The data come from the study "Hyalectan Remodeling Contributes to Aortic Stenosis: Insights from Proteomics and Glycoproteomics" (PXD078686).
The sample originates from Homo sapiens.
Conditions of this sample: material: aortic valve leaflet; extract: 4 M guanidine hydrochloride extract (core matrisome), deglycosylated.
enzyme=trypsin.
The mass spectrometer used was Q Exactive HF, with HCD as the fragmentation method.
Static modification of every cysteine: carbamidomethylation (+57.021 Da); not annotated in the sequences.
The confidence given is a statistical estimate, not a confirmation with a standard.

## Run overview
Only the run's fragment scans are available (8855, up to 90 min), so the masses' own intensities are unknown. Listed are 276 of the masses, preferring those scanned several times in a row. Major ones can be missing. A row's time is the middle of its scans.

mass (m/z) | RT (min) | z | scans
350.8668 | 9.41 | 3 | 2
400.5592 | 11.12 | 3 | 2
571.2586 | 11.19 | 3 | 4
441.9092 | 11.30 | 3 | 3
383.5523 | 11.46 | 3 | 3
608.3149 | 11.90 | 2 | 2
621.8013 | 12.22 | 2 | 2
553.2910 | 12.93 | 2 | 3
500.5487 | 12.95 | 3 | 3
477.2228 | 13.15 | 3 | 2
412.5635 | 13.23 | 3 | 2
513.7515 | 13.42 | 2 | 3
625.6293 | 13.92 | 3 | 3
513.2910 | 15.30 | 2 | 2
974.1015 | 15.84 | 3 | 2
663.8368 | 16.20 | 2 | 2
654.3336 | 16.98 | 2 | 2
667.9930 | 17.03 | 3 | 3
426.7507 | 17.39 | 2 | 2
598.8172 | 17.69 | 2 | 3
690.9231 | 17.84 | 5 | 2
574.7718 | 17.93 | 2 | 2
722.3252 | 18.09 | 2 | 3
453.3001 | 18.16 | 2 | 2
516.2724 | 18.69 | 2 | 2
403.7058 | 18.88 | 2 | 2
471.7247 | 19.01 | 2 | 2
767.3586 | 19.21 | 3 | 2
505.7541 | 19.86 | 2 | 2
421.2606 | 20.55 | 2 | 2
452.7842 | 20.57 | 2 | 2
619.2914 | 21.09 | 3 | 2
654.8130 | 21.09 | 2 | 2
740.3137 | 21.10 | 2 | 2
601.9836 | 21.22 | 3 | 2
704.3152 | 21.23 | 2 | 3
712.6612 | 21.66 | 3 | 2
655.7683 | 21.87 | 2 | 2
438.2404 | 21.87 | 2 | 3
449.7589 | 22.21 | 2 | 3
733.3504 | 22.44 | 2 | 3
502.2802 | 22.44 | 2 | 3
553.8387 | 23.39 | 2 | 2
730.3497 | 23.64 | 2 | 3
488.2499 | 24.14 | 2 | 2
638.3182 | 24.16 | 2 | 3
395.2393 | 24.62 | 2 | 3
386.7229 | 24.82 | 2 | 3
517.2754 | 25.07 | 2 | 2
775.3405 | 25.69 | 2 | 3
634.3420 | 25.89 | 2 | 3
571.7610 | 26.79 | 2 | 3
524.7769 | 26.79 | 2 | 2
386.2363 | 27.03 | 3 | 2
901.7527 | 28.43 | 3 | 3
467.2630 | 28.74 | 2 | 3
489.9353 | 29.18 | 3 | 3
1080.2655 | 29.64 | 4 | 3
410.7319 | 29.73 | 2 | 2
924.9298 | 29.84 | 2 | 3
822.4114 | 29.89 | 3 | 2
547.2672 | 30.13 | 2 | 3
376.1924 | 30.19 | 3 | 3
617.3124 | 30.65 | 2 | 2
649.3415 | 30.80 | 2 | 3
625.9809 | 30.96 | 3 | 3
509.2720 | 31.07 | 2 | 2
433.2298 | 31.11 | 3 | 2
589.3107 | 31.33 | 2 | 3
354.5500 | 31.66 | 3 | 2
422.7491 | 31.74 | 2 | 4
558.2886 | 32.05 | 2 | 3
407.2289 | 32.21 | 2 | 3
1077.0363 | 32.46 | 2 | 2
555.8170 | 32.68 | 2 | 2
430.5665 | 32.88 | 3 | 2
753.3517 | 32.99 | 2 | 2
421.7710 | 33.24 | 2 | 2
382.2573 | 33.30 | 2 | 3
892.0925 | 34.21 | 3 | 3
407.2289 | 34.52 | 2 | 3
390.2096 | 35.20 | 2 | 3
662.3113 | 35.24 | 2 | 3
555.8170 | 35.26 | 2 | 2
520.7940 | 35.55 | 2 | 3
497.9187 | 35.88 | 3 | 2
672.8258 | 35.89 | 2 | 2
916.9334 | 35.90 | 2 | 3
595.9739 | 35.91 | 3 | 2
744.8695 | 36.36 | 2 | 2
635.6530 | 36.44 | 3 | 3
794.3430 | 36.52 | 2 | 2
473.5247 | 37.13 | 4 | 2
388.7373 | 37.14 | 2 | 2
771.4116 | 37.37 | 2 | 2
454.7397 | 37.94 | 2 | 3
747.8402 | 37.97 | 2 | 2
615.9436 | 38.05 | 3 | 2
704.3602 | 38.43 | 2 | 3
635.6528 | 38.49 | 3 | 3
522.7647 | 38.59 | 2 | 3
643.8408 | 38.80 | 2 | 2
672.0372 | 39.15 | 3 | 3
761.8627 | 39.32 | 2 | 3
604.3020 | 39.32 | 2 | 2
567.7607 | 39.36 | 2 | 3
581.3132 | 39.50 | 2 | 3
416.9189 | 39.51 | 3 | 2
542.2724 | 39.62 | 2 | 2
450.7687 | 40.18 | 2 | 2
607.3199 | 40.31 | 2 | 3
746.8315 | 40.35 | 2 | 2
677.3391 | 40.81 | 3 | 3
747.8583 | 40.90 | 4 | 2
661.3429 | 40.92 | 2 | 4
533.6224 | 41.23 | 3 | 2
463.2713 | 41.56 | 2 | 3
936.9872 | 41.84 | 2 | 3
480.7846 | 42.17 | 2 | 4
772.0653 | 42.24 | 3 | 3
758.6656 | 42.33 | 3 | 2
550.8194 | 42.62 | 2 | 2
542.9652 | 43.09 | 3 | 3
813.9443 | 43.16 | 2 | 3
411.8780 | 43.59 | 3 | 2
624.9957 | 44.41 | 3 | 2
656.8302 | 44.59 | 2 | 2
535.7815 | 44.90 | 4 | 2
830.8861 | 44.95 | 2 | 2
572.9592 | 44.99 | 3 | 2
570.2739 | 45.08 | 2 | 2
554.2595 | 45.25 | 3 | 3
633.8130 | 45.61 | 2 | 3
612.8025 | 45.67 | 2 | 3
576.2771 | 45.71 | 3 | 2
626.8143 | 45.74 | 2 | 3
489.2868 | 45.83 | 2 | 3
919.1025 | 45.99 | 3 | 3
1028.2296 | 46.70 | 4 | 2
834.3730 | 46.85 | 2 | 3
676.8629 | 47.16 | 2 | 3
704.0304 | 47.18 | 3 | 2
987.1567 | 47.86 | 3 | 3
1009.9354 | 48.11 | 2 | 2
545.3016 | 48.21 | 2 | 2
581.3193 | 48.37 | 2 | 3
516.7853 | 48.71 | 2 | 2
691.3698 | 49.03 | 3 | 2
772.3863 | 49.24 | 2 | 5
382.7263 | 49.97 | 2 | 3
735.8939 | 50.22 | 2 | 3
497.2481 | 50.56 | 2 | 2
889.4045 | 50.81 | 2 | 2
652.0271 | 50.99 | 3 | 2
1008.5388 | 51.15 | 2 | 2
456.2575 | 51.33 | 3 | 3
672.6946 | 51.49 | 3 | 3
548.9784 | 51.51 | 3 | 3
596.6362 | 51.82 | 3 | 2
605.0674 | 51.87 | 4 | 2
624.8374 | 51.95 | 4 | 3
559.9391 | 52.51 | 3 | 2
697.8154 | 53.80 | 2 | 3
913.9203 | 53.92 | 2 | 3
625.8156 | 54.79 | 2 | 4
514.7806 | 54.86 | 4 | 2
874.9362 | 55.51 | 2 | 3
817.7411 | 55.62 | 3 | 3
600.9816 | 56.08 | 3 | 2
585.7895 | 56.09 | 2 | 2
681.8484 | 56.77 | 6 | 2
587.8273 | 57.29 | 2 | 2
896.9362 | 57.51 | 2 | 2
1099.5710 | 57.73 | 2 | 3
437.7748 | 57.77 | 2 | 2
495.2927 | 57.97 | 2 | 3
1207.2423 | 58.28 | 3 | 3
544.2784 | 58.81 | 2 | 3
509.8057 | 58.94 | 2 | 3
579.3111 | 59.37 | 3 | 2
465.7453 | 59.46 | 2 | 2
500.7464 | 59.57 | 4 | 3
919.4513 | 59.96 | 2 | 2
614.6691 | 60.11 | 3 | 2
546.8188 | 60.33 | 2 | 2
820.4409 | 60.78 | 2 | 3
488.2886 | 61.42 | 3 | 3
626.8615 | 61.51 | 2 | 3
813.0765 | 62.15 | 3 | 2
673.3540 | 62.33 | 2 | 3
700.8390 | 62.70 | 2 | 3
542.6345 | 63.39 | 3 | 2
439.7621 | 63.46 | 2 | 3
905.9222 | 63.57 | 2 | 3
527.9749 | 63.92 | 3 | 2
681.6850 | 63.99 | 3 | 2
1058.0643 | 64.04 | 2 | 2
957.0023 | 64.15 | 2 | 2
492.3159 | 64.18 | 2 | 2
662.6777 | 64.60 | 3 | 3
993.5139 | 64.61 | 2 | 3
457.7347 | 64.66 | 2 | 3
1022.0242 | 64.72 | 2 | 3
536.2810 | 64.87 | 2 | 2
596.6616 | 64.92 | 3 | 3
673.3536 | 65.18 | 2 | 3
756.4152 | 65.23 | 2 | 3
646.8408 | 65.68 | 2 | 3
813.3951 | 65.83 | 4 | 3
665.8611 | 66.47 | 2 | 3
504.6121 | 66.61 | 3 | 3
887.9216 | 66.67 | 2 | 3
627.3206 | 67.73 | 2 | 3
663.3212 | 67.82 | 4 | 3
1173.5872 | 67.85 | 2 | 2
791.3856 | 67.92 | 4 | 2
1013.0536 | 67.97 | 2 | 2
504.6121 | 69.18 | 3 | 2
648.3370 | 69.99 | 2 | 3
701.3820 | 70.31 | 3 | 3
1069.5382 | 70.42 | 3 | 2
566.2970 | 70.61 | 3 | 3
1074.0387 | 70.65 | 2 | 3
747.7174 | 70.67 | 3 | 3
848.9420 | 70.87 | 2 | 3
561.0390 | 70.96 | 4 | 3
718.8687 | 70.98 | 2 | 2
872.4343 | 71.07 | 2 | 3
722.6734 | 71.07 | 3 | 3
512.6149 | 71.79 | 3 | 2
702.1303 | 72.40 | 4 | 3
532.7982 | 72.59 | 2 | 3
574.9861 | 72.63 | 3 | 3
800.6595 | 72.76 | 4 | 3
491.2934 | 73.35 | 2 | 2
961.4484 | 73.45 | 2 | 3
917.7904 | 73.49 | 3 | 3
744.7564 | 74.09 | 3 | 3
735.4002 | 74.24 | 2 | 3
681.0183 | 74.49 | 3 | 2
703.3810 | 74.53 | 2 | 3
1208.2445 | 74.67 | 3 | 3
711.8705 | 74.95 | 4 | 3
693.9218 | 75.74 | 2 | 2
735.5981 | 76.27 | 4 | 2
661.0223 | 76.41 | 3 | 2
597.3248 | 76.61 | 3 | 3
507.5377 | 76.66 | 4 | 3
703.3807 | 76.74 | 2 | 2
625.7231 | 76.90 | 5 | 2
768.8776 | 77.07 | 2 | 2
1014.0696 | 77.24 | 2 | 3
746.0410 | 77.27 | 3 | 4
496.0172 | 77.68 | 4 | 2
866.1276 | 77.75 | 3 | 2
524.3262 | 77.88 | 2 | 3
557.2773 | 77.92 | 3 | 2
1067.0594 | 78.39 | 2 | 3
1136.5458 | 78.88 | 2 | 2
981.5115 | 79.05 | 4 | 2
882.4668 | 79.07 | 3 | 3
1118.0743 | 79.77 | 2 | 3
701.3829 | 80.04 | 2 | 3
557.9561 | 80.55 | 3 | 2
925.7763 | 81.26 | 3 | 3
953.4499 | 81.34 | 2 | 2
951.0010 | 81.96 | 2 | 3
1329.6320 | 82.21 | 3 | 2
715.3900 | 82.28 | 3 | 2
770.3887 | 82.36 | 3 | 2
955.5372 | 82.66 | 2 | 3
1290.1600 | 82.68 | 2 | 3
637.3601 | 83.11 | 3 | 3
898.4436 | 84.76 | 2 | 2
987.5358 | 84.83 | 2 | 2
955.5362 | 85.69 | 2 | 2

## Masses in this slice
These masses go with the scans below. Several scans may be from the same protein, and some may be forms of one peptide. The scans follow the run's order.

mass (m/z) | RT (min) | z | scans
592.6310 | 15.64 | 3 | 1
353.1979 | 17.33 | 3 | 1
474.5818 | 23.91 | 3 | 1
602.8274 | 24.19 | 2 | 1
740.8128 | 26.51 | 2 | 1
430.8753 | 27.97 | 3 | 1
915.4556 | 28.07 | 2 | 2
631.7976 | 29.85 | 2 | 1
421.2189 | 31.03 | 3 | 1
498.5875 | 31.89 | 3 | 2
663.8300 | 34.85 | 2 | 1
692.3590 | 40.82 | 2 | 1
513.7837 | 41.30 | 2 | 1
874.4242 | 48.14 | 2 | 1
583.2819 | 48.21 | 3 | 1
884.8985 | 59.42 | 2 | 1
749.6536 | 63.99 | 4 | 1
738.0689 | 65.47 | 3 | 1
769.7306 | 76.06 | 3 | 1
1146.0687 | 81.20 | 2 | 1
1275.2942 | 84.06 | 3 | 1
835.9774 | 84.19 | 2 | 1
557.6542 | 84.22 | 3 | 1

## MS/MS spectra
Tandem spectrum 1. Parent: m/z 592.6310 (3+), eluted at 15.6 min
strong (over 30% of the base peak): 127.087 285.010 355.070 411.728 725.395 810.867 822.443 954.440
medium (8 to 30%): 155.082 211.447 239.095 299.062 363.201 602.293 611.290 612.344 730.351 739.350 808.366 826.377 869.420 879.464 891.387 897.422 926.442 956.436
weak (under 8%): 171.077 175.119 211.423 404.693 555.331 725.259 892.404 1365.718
Best candidate: RGPNGEAGSAGPP(ox)GPP(ox)GLR - 70%; else other - 30%
Source protein: Collagen alpha-2(I) chain (COL1A2, P08123), if the peptide is right
Annotation:
| m/z | ion |
|---|---|
| 725.395 | y7 |
| 954.440 | b11 |
| 411.728 | y8^2 |
| 822.443 | y8 |
| 127.087 | int GP-CO |
| 363.201 | y7^2 |
| 879.464 | y9 |
| 155.082 | int GP |
| 808.366 | b9-H2O |
| 612.344 | y6 |
| 869.420 | a10 |
| 926.442 | a11 |
| 739.350 | b8 |
| 611.290 | b6 |
| 826.377 | b9 |
| 897.422 | b10 |
| 555.331 | y5 |
| 175.119 | y1 |
| 404.693 | b9-H2O^2 |
| 171.077 | int P(ox)G |

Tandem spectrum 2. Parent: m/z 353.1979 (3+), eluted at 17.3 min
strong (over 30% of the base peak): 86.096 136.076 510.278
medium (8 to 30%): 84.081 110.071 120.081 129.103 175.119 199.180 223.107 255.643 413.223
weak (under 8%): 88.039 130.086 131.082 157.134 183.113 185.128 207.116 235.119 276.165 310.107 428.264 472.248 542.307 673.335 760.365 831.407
Best candidate: LLASYPHTR - 99%
Source protein: Beta-1,3-N-acetylglucosaminyltransferase lunatic fringe (LFNG, Q8NES3)
Annotation:
| m/z | ion |
|---|---|
| 86.096 | imm L/I |
| 136.076 | imm Y |
| 510.278 | y4 |
| 255.643 | y4^2 |
| 199.180 | a2 |
| 413.223 | y3 |
| 175.119 | y1 |
| 110.071 | imm H |
| 157.134 | int LA-CO |
| 207.116 | y3^2 |
| 673.335 | y5 |
| 235.119 | int PH |
| 185.128 | int LA |
| 760.365 | y6 |
| 276.165 | y2 |
| 831.407 | y7 |

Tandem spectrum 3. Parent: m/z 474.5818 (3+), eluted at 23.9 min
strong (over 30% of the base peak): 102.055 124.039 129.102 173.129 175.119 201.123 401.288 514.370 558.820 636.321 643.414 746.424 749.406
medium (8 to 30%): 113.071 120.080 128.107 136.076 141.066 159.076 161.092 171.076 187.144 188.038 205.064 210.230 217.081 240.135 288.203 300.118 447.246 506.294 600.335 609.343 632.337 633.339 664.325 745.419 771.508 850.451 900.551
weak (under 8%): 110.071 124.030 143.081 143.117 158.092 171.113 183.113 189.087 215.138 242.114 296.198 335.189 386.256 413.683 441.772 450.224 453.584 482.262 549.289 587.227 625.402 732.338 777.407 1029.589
Best candidate: GM(ox)TSEEKEILIR - 99%
Source protein: Periostin (POSTN, Q15063)
Annotation:
| m/z | ion |
|---|---|
| 643.414 | y5 |
| 514.370 | y4 |
| 401.288 | y3 |
| 175.119 | y1 |
| 558.820 | y9^2 |
| 102.055 | imm E |
| 288.203 | y2 |
| 609.343 | y10^2 |
| 900.551 | y7 |
| 771.508 | y6 |
| 205.064 | b2 |
| 506.294 | y8-H2O^2 |
| 141.066 | b2-CH4SO |
| 600.335 | y10-H2O^2 |
| 1029.589 | y8 |
| 625.402 | y5-H2O |
| 441.772 | y7-H2O^2 |
| 587.227 | b6-CH4SO |
| 158.092 | y1-NH3 |
| 386.256 | y6^2 |
| 242.114 | b3-CH4SO |

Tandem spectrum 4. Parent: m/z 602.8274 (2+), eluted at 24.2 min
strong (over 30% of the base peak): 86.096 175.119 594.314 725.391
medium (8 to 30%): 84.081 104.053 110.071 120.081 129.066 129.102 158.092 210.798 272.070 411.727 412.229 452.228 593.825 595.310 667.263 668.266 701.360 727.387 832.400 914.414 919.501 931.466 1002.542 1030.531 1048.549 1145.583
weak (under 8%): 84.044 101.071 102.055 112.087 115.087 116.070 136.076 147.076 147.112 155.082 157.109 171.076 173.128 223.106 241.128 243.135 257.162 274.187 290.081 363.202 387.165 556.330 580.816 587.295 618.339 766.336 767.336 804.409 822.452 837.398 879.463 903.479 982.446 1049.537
Best candidate: RESTLNMVVR - 99%
Source protein: Serine protease HTRA1 (HTRA1, Q92743)
Annotation:
| m/z | ion |
|---|---|
| 594.314 | p-NH3^2 |
| 175.119 | y1 |
| 86.096 | imm L/I |
| 832.400 | b7 |
| 1002.542 | a9 |
| 701.360 | b6 |
| 931.466 | b8 |
| 919.501 | y8 |
| 1048.549 | y9 |
| 593.825 | p-H2O^2 |
| 1030.531 | b9 |
| 104.053 | imm M |
| 158.092 | y1-NH3 |
| 157.109 | y1-H2O |
| 112.087 | imm R-NH3 |
| 257.162 | y2-NH3 |
| 102.055 | imm E |
| 84.044 | imm E-H2O |
| 274.187 | y2 |
| 618.339 | y5 |

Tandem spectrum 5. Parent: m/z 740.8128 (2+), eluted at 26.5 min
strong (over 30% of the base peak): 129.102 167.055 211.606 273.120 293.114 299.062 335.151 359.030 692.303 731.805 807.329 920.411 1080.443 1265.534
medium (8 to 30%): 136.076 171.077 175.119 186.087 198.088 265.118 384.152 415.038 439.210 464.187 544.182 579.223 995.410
Best candidate: QSGQCLDIDECR - 99%
Source protein: Fibulin-5 (FBLN5, Q9UBX5)
Annotation:
| m/z | ion |
|---|---|
| 807.329 | y6 |
| 692.303 | y5 |
| 731.805 | p-H2O^2 |
| 920.411 | y7 |
| 1080.443 | y8 |
| 273.120 | b3 |
| 335.151 | y2 |
| 1265.534 | y10 |
| 579.223 | y4 |
| 464.187 | y3 |
| 384.152 | b4-NH3 |
| 175.119 | y1 |
| 186.087 | int GQ |
| 544.182 | b5-NH3 |
| 198.088 | b2-H2O |

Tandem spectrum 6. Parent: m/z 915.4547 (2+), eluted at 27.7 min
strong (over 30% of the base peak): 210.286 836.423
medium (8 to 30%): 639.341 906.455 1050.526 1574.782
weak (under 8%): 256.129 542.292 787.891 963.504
Best candidate: TGPP(ox)GPSGISGPP(ox)GPP(ox)GPAGK - 30%; else other - 70%
Source protein: Collagen alpha-2(I) chain (COL1A2, P08123), if the peptide is right
Annotation:
| m/z | ion |
|---|---|
| 836.423 | y19^2 |
| 906.455 | y10 |
| 1050.526 | y12 |
| 1574.782 | y18 |
| 639.341 | y7 |
| 542.292 | y6 |
| 787.891 | y18^2 |
| 963.504 | y11 |
| 256.129 | b3 |

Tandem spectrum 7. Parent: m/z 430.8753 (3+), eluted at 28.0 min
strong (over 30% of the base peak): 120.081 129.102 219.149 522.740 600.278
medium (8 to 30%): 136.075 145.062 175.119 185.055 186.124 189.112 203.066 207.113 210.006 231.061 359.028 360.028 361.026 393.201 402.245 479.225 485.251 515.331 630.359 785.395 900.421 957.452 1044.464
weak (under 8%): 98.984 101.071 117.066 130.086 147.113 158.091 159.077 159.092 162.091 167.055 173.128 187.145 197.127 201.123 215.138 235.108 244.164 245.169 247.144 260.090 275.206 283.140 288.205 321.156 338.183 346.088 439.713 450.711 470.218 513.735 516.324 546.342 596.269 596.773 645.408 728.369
Best candidate: VFSGDGKDFYR - 99%
Source protein: Complement component C7 (C7, P10643)
Annotation:
| m/z | ion |
|---|---|
| 120.081 | imm F |
| 600.278 | y4 |
| 522.740 | y9^2 |
| 219.149 | a2 |
| 485.251 | y3 |
| 785.395 | y6 |
| 175.119 | y1 |
| 479.225 | y8^2 |
| 393.201 | y6^2 |
| 207.113 | int FS-CO |
| 145.062 | int SG |
| 136.075 | imm Y |
| 900.421 | y7 |
| 186.124 | int GK |
| 450.711 | y7^2 |
| 235.108 | int FS |
| 513.735 | y9-H2O^2 |
| 728.369 | y5 |
| 247.144 | b2 |
| 338.183 | y2 |
| 117.066 | int SG-CO |
| 470.218 | y8-H2O^2 |
| 158.091 | y1-NH3 |
| 260.090 | int SGD |
| 321.156 | y2-NH3 |
Looks chimeric with: DDDLNLR/2 at m/z 430.71, with b2 231.061, y2 288.205, b3 346.088, y3 402.245, y4 515.331, y5 630.359

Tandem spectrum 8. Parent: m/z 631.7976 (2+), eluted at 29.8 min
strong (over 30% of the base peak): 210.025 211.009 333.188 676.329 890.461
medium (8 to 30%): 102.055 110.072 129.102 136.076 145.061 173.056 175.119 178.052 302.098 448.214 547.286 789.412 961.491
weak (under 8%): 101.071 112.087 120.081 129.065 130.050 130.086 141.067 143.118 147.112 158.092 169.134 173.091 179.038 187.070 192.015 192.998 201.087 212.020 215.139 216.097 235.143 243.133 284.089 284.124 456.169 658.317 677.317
Best candidate: DGEATLEVDGTR - 99%
Source protein: Growth arrest-specific protein 6 (GAS6, Q14393)
Annotation:
| m/z | ion |
|---|---|
| 333.188 | y3 |
| 676.329 | y6 |
| 890.461 | y8 |
| 789.412 | y7 |
| 302.098 | b3 |
| 102.055 | imm E |
| 175.119 | y1 |
| 547.286 | y5 |
| 173.056 | b2 |
| 961.491 | y9 |
| 145.061 | a2 |
| 448.214 | y4 |
| 284.089 | b3-H2O |
| 456.169 | b5-H2O |
| 187.070 | int GE |
| 173.091 | int AT |
| 215.139 | int TL |
| 201.087 | int EA |
| 243.133 | int LE |
| 112.087 | imm R-NH3 |
| 658.317 | y6-H2O |
| 158.092 | y1-NH3 |

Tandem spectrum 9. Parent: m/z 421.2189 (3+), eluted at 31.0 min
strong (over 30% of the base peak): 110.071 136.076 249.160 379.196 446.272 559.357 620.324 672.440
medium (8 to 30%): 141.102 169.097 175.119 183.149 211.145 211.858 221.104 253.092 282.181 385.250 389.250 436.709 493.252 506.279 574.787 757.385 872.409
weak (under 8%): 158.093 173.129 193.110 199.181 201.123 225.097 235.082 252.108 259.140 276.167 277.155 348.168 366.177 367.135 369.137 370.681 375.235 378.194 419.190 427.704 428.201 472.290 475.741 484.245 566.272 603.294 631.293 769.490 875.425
Best candidate: LYLSYFNWR - 40%; else PCDKNSGILTR picked at isotope +1 - 20%; else other - 40%
Source protein: 4-galactosyl-N-acetylglucosaminide 3-alpha-L-fucosyltransferase 9 (FUT9, Q9Y231), if the peptide is right
Annotation under the best match:
| m/z | ion |
|---|---|
| 136.076 | imm Y |
| 249.160 | a2 |
| 872.409 | y6 |
| 175.119 | y1 |
| 436.709 | y6^2 |
| 493.252 | y7^2 |
| 574.787 | y8^2 |
| 277.155 | b2 |
| 484.245 | y7-H2O^2 |
| 428.201 | y6-NH3^2 |
| 259.140 | b2-H2O |
| 158.093 | y1-NH3 |
| 427.704 | y6-H2O^2 |
| 566.272 | y8-NH3^2 |
Looks chimeric with: APIIAVTR/2 at m/z 420.77, with b2 169.097, y2 276.167, b3 282.181, y3 375.235, y4 446.272, y5 559.357, y6 672.440

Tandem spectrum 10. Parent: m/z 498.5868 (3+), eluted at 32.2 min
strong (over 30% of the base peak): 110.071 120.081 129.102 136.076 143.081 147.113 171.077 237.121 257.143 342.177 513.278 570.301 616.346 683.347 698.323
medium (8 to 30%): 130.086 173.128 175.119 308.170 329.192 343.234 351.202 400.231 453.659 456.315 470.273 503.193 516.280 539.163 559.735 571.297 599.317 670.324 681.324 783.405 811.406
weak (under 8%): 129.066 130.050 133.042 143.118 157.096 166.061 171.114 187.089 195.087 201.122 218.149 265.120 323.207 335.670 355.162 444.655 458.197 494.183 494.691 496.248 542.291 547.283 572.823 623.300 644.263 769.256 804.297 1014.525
Best candidate: QGGPLMVIVEYCK - 90%
Source protein: Vascular endothelial growth factor receptor 1 (FLT1, P17948)
Annotation:
| m/z | ion |
|---|---|
| 683.347 | b7 |
| 698.323 | y5 |
| 129.102 | y1-H2O |
| 136.076 | imm Y |
| 147.113 | y1 |
| 130.086 | y1-NH3 |
| 811.406 | y6 |
| 133.042 | imm C(cam) |

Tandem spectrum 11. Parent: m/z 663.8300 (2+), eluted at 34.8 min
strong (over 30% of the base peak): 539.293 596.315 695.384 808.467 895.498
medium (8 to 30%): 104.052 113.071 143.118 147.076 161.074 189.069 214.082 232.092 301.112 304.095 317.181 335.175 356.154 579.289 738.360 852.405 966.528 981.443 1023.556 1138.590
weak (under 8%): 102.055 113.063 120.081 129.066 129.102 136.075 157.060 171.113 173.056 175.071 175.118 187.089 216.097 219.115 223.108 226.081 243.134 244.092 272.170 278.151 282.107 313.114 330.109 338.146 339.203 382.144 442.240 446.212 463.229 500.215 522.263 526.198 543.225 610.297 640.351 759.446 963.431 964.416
Best candidate: GMDGASIVGPP(ox)GPR - 70%; else other - 30%
Source protein: Collagen alpha-1(XV) chain (COL15A1, P39059), if the peptide is right
Annotation:
| m/z | ion |
|---|---|
| 596.315 | y6 |
| 695.384 | y7 |
| 895.498 | y9 |
| 539.293 | y5 |
| 808.467 | y8 |
| 161.074 | a2 |
| 1138.590 | y12 |
| 1023.556 | y11 |
| 189.069 | b2 |
| 304.095 | b3 |
| 966.528 | y10 |
| 104.052 | imm M |
| 579.289 | y6-NH3 |
| 244.092 | int DGA |
| 175.118 | y1 |
| 216.097 | int GAS |
| 522.263 | y5-NH3 |
| 272.170 | y2 |
| 129.066 | int GA |
| 173.056 | int DG |
| 442.240 | y4 |

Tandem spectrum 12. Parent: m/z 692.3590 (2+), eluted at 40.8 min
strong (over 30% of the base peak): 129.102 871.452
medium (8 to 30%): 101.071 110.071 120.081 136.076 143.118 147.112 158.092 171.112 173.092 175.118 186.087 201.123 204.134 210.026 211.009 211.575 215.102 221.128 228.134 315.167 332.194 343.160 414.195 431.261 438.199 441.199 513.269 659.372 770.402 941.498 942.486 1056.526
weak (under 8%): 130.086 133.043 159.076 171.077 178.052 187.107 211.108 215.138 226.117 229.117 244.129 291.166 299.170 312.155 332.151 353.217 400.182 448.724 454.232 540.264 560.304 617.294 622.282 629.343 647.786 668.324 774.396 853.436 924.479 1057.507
Best candidate: VDINAPDVEVQGK - 99%
Source protein: Neuroblast differentiation-associated protein AHNAK (AHNAK, Q09666)
Annotation:
| m/z | ion |
|---|---|
| 871.452 | y8 |
| 129.102 | y1-H2O |
| 942.486 | y9 |
| 215.102 | b2 |
| 1056.526 | y10 |
| 147.112 | y1 |
| 343.160 | int DIN |
| 204.134 | y2 |
| 101.071 | imm Q |
| 659.372 | y6 |
| 332.194 | y3 |
| 441.199 | int PDVE |
| 513.269 | b5 |
| 315.167 | y3-NH3 |
| 431.261 | y4 |
| 414.195 | int DINA |
| 130.086 | y1-NH3 |
| 560.304 | y5 |
| 299.170 | int INA |
| 312.155 | int PDV |
| 540.264 | int PDVEV |
| 668.324 | int PDVEVQ |
| 774.396 | y7 |
| 924.479 | y9-H2O |
| 853.436 | y8-H2O |
| 187.107 | a2 |

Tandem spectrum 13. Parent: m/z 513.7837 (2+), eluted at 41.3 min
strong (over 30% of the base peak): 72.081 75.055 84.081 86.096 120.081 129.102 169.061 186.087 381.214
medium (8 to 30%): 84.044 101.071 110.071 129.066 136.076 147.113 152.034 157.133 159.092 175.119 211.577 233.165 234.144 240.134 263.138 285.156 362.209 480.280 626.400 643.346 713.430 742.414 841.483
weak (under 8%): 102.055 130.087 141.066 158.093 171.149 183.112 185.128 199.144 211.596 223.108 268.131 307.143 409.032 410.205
Best candidate: GQVVYVFSK - 99%
Source protein: Melanoma-derived growth regulatory protein (MIA, Q16674)
Annotation:
| m/z | ion |
|---|---|
| 186.087 | b2 |
| 120.081 | imm F |
| 169.061 | b2-NH3 |
| 72.081 | imm V |
| 381.214 | y3 |
| 129.102 | y1-H2O |
| 84.081 | imm K-NH3 |
| 136.076 | imm Y |
| 362.209 | int VVY |
| 147.113 | y1 |
| 263.138 | int VY |
| 234.144 | y2 |
| 841.483 | y7 |
| 742.414 | y6 |
| 643.346 | y5 |
| 101.071 | imm Q |
| 285.156 | b3 |
| 84.044 | imm Q-NH3 |
| 480.280 | y4 |
| 199.144 | int VV |
| 171.149 | int VV-CO |
| 130.087 | y1-NH3 |
| 158.093 | a2 |
| 268.131 | b3-NH3 |
| 410.205 | int YVF |

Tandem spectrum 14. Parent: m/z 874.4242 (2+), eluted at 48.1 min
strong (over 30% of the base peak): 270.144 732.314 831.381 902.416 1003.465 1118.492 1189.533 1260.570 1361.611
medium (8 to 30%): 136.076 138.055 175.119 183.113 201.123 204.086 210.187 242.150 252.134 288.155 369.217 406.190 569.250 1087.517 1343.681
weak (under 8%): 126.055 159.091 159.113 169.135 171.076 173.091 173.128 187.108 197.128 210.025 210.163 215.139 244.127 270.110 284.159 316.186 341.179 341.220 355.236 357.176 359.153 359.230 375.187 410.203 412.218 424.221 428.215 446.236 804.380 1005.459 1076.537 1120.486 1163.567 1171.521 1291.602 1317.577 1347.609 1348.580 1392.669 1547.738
Best candidate: LSSVTAADTAVYYCAR - 99%
Source protein: Immunoglobulin heavy variable 4-4 (IGHV4-4, A0A075B6R2) (or a close relative)
Annotation:
| m/z | ion |
|---|---|
| 1189.533 | y10 |
| 1361.611 | y12 |
| 1003.465 | y8 |
| 1260.570 | y11 |
| 270.144 | b3-H2O |
| 1118.492 | y9 |
| 732.314 | y5 |
| 902.416 | y7 |
| 831.381 | y6 |
| 569.250 | y4 |
| 201.123 | b2 |
| 175.119 | y1 |
| 288.155 | b3 |
| 183.113 | b2-H2O |
| 406.190 | y3 |
| 136.076 | imm Y |
| 369.217 | b4-H2O |
| 159.113 | int SV-CO |
| 375.187 | int SSVT |
| 173.091 | int TA |
| 173.128 | a2 |
| 1171.521 | y10-H2O |
| 187.108 | int SV |
| 359.153 | int TAAD |
| 244.127 | int TAA |

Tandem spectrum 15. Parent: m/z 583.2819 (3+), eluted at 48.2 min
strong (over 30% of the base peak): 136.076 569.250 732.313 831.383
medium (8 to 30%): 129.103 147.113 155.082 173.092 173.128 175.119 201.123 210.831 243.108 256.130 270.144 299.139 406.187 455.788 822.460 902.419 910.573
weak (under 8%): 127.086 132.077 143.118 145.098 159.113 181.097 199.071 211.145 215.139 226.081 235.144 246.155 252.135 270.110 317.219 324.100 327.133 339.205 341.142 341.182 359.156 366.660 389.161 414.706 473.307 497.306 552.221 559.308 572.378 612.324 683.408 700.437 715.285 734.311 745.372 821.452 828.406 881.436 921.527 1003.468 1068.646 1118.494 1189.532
Same neutral mass as scan 14, at another charge and at about the same time. Recurring here: scan 14's y3, y4, y5, y6, y7, y8, y9 and y10.
Best candidate: LSSVTAADTAVYYCAR - 99%
Source protein: Immunoglobulin heavy variable 4-4 (IGHV4-4, A0A075B6R2) (or a close relative)
Annotation:
| m/z | ion |
|---|---|
| 732.313 | y5 |
| 569.250 | y4 |
| 136.076 | imm Y |
| 831.383 | y6 |
| 406.187 | y3 |
| 155.082 | int TA-H2O |
| 175.119 | y1 |
| 902.419 | y7 |
| 173.128 | a2 |
| 201.123 | b2 |
| 173.092 | int TA |
| 299.139 | int YY-CO |
| 270.144 | b3-H2O |
| 389.161 | y3-NH3 |
| 359.156 | int TAAD |
| 828.406 | b9-H2O |
| 246.155 | y2 |
| 1189.532 | y10 |
| 552.221 | y4-NH3 |
| 1003.468 | y8 |
| 145.098 | int TA-CO |
| 1118.494 | y9 |
| 327.133 | int YY |
| 715.285 | y5-NH3 |
| 324.100 | int YC |
| 745.372 | b8 |
| 559.308 | b6 |
| 366.660 | y5^2 |

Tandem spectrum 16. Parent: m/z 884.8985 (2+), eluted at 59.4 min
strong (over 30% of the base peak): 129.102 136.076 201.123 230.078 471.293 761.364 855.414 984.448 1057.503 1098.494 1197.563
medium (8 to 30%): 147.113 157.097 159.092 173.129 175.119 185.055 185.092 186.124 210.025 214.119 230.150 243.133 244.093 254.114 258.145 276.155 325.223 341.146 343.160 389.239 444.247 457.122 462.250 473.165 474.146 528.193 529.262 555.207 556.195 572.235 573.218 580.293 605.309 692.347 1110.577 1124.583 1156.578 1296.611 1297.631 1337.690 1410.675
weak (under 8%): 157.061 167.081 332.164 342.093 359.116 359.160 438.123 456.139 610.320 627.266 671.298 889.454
Best candidate: DNENVVNEYSSELEK - 99%
Source protein: Fibrinogen beta chain (FGB, P02675)
Annotation:
| m/z | ion |
|---|---|
| 1197.563 | y10 |
| 1098.494 | y9 |
| 129.102 | y1-H2O |
| 855.414 | y7 |
| 761.364 | y13-H2O^2 |
| 230.078 | b2 |
| 984.448 | y8 |
| 136.076 | imm Y |
| 692.347 | y6 |
| 1296.611 | y11 |
| 1410.675 | y12 |
| 555.207 | b5-NH3 |
| 605.309 | y5 |
| 214.119 | int NV |
| 473.165 | b4 |
| 389.239 | y3 |
| 244.093 | int NE |
| 572.235 | b5 |
| 343.160 | int ENV |
| 186.124 | int NV-CO |
| 258.145 | y2-H2O |
| 243.133 | int EL |
| 147.113 | y1 |
| 276.155 | y2 |
| 359.116 | b3 |
| 342.093 | b3-NH3 |
| 671.298 | b6 |
| 456.139 | b4-NH3 |

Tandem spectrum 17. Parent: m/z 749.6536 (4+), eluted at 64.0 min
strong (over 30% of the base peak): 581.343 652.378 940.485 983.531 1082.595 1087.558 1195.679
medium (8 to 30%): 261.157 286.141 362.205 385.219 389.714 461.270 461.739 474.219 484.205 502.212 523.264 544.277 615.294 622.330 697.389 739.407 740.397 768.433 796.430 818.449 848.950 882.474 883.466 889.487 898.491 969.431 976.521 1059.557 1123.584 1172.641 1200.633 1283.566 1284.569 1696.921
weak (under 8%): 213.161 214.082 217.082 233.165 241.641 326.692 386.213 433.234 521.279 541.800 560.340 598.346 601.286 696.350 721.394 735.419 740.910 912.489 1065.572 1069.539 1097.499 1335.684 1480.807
Best candidate: REVPVASGSGFIVSEDGLIVTNAHVVTNK - 99%
Source protein: Serine protease HTRA1 (HTRA1, Q92743)
Annotation:
| m/z | ion |
|---|---|
| 940.485 | b10 |
| 1082.595 | y10 |
| 1087.558 | b11 |
| 983.531 | y9 |
| 1195.679 | y11 |
| 652.378 | b6 |
| 581.343 | b5 |
| 848.950 | y16^2 |
| 385.219 | b3 |
| 1200.633 | b12 |
| 1059.557 | a11 |
| 461.270 | y4 |
| 362.205 | y3 |
| 461.739 | b10-H2O^2 |
| 898.491 | y17^2 |
| 883.466 | b9 |
| 882.474 | y8 |
| 889.487 | y17-H2O^2 |
| 286.141 | int DGL |
| 697.389 | y6 |
| 389.714 | b8-H2O^2 |
| 768.433 | y7 |
| 796.430 | b8 |
| 739.407 | b7 |
| 261.157 | y2 |
| 544.277 | b11^2 |
| 1172.641 | a12 |
| 433.234 | b9-H2O^2 |
| 541.800 | y10^2 |
| 1069.539 | b11-H2O |
| 326.692 | b6^2 |
| 740.910 | y14^2 |
| 560.340 | y5 |
| 1065.572 | y10-NH3 |
| 213.161 | int IV |
| 217.082 | int SE |
| 721.394 | b7-H2O |
| 241.641 | b4^2 |
| 912.489 | b27^3 |
| 1480.807 | y14 |
| 598.346 | y11^2 |

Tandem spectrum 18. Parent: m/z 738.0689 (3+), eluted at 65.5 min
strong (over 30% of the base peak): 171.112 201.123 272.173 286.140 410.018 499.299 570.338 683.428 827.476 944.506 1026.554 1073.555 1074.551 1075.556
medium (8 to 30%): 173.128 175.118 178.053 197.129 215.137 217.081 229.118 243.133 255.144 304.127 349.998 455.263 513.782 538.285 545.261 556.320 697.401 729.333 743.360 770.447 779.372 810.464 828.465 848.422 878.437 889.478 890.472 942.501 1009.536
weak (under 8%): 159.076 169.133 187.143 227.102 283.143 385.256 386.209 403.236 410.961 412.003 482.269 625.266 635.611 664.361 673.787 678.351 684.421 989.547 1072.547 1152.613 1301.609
Best candidate: LGLGNNKITDIEN(deam)GSLANIPR picked at isotope +2 - 90%
Source protein: Asporin (ASPN, Q9BXN1)
Annotation:
| m/z | ion |
|---|---|
| 570.338 | y5 |
| 827.476 | y8 |
| 272.173 | y2 |
| 499.299 | y4 |
| 683.428 | y6 |
| 171.112 | b2 |
| 1026.554 | b10 |
| 175.118 | y1 |
| 770.447 | y7 |
| 455.263 | b5 |
| 942.501 | y9 |
| 255.144 | y2-NH3 |
| 513.782 | b10^2 |
| 1009.536 | b10-NH3 |
| 697.401 | b7 |
| 385.256 | y3 |
| 482.269 | y4-NH3 |

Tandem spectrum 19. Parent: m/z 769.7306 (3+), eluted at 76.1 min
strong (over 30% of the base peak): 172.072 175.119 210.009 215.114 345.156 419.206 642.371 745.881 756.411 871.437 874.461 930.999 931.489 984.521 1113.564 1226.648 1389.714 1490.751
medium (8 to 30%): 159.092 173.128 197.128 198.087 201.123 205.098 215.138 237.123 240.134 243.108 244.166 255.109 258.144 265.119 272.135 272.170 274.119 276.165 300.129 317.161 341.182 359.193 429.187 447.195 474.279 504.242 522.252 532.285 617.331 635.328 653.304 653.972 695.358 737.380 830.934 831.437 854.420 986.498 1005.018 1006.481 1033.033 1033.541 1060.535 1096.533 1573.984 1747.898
Best candidate: WGPRPSSNRREEVNDRPVR - 90%
Source protein: Protein PRRC2C (PRRC2C, Q9Y520)
Annotation:
| m/z | ion |
|---|---|
| 1113.564 | y9 |
| 756.411 | y6 |
| 642.371 | y5 |
| 984.521 | y8 |
| 175.119 | y1 |
| 159.092 | imm W |
| 1096.533 | y9-NH3 |

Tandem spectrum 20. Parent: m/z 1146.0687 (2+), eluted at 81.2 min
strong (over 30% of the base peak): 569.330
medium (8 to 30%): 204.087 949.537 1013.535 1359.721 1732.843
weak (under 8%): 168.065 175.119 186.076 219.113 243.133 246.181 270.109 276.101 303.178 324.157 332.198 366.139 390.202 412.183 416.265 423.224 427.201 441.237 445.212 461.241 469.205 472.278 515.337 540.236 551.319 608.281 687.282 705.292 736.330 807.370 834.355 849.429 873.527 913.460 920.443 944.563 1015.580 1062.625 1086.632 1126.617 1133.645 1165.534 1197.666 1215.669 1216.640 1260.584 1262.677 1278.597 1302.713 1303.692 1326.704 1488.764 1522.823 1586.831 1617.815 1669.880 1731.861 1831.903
Best candidate: GTEAAGAM(ox)FLEAIPM(ox)SIPPEVK - 90%
Source protein: Alpha-1-antitrypsin (SERPINA1, P01009)
Annotation:
| m/z | ion |
|---|---|
| 569.330 | y5 |
| 1013.535 | y9 |
| 949.537 | y9-CH4SO |
| 551.319 | y5-H2O |
| 472.278 | y4 |
| 461.241 | int FLEA |
| 423.224 | int PPEV |
| 1197.666 | y11 |
| 1326.704 | y12 |
| 1126.617 | y10 |
| 540.236 | b7-H2O |
| 324.157 | int PPE |
| 1062.625 | y10-CH4SO |
| 243.133 | int LE |
| 1586.831 | y14 |
| 412.183 | b5-H2O |
| 445.212 | int IPM(ox)S |
| 1669.880 | y15-CH4SO |
| 1165.534 | b12 |
| 1260.584 | b13-H2O |
| 390.202 | int FLE |
| 1278.597 | b13 |
| 276.101 | int GAM(ox) |
| 469.205 | b6-H2O |
| 246.181 | y2 |
| 705.292 | b8 |
| 687.282 | b8-H2O |
| 834.355 | b9-H2O |
| 270.109 | b3-H2O |

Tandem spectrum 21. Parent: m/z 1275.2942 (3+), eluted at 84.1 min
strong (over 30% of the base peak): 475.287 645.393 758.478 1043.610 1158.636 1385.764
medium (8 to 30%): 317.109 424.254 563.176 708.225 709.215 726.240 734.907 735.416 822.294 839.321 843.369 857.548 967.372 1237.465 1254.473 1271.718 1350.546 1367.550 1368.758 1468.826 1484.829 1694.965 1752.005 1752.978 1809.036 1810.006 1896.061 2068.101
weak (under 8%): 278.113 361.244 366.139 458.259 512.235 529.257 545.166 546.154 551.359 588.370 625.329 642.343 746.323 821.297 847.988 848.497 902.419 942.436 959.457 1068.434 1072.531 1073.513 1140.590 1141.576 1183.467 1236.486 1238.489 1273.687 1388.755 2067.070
Best candidate: NSDMDYIQTDAIINYGNSGGPLVNLDGEVIGINTLK - 99%
Source protein: Serine protease HTRA1 (HTRA1, Q92743)
Annotation:
| m/z | ion |
|---|---|
| 1385.764 | y13 |
| 645.393 | y6 |
| 1158.636 | y11 |
| 475.287 | y4 |
| 1043.610 | y10 |
| 758.478 | y7 |
| 1271.718 | y12 |
| 1484.829 | y14 |
| 726.240 | b6 |
| 839.321 | b7 |
| 857.548 | y8 |
| 1694.965 | y16 |
| 563.176 | b5 |
| 822.294 | b7-NH3 |
| 1237.465 | b11-NH3 |
| 317.109 | b3 |
| 967.372 | b8 |
| 709.215 | b6-NH3 |
| 708.225 | b6-H2O |
| 424.254 | int PLVN |
| 1896.061 | y19 |
| 1752.005 | y17 |
| 1350.546 | b12-NH3 |
| 361.244 | y3 |
| 1236.486 | b11-H2O |
| 588.370 | y5 |
| 458.259 | y4-NH3 |
| 545.166 | b5-H2O |
| 546.154 | b5-NH3 |
| 847.988 | y16^2 |
| 278.113 | int NY |
| 1183.467 | b10 |
| 1068.434 | b9 |

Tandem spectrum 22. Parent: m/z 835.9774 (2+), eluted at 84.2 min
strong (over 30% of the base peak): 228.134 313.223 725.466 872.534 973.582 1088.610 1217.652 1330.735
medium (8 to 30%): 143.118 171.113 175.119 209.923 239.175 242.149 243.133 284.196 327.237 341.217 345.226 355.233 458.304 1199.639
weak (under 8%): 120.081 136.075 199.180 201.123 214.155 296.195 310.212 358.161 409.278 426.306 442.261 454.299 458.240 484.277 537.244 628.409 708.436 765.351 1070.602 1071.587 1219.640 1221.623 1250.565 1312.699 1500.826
Best candidate: VAGLLEDTFPGLLGLR - 99%
Source protein: Insulin-like growth factor-binding protein complex acid labile subunit (IGFALS, P35858)
Annotation:
| m/z | ion |
|---|---|
| 725.466 | y7 |
| 1217.652 | y11 |
| 228.134 | b3 |
| 1088.610 | y10 |
| 1330.735 | y12 |
| 973.582 | y9 |
| 313.223 | a4 |
| 872.534 | y8 |
| 242.149 | int AGL |
| 171.113 | b2 |
| 341.217 | b4 |
| 355.233 | int AGLL |
| 143.118 | a2 |
| 1199.639 | y11-H2O |
| 345.226 | y3 |
| 284.196 | int GLL |
| 458.304 | y4 |
| 175.119 | y1 |
| 243.133 | int LE |
| 426.306 | a5 |
| 708.436 | y7-NH3 |
| 358.161 | int LED |
| 1500.826 | y14 |
| 454.299 | b5 |
| 1071.587 | y10-NH3 |
| 628.409 | y6 |
| 120.081 | imm F |
| 1070.602 | y10-H2O |

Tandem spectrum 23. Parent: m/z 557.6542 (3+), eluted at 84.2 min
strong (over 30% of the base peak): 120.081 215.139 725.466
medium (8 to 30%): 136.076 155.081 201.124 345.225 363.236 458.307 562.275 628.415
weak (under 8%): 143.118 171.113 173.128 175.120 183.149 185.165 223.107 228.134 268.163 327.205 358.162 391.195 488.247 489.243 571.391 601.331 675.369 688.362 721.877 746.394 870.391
The same neutral mass as scan 22, at another charge and at about the same time. The peaks in common include that scan's b2, b3, y1, y3, y4, y6 and y7.
Best candidate: VAGLLEDTFPGLLGLR - 99%
Source protein: Insulin-like growth factor-binding protein complex acid labile subunit (IGFALS, P35858)
Annotation:
| m/z | ion |
|---|---|
| 725.466 | y7 |
| 120.081 | imm F |
| 628.415 | y6 |
| 458.307 | y4 |
| 363.236 | y7^2 |
| 345.225 | y3 |
| 155.081 | int PG |
| 228.134 | b3 |
| 175.120 | y1 |
| 571.391 | y5 |
| 143.118 | a2 |
| 358.162 | int LED |
| 171.113 | b2 |
| 268.163 | int PGL |

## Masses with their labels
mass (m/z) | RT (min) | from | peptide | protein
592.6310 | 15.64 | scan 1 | RGPNGEAGSAGPP(ox)GPP(ox)GLR (uncertain) | COL1A2, if the peptide is right
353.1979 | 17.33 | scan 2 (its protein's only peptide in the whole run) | LLASYPHTR | LFNG (rests on one peptide)
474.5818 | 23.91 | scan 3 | GM(ox)TSEEKEILIR | POSTN
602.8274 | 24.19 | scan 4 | RESTLNMVVR | HTRA1
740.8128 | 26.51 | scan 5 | QSGQCLDIDECR | FBLN5
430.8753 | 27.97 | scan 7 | VFSGDGKDFYR | C7
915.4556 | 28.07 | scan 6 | TGPP(ox)GPSGISGPP(ox)GPP(ox)GPAGK (only a guess) | COL1A2, if the peptide is right
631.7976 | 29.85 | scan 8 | DGEATLEVDGTR | GAS6
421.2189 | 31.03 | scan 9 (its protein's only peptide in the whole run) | LYLSYFNWR (only a guess) | FUT9, if the peptide is right (rests on one peptide)
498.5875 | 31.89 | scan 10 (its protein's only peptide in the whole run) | QGGPLMVIVEYCK | FLT1 (rests on one peptide)
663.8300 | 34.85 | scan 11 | GMDGASIVGPP(ox)GPR (uncertain) | COL15A1, if the peptide is right
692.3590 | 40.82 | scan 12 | VDINAPDVEVQGK | AHNAK
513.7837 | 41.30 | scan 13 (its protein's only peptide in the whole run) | GQVVYVFSK | MIA (rests on one peptide)
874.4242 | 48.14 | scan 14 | LSSVTAADTAVYYCAR | IGHV4-4 (or a close relative)
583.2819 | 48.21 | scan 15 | LSSVTAADTAVYYCAR | IGHV4-4 (or a close relative)
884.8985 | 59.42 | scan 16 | DNENVVNEYSSELEK | FGB
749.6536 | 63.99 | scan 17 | REVPVASGSGFIVSEDGLIVTNAHVVTNK | HTRA1
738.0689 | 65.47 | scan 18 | LGLGNNKITDIEN(deam)GSLANIPR picked at isotope +2 | ASPN
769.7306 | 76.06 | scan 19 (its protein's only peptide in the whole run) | WGPRPSSNRREEVNDRPVR | PRRC2C (rests on one peptide)
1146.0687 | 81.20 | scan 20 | GTEAAGAM(ox)FLEAIPM(ox)SIPPEVK | SERPINA1
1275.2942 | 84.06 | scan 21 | NSDMDYIQTDAIINYGNSGGPLVNLDGEVIGINTLK | HTRA1
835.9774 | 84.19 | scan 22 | VAGLLEDTFPGLLGLR | IGFALS
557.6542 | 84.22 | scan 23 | VAGLLEDTFPGLLGLR | IGFALS

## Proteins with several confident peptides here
- Scans 4, 17 and 21: 3 peptides of Serine protease HTRA1 (HTRA1, Q92743). These scans cover residues 197-225, 311-346 and 454-463 of its 480 residues.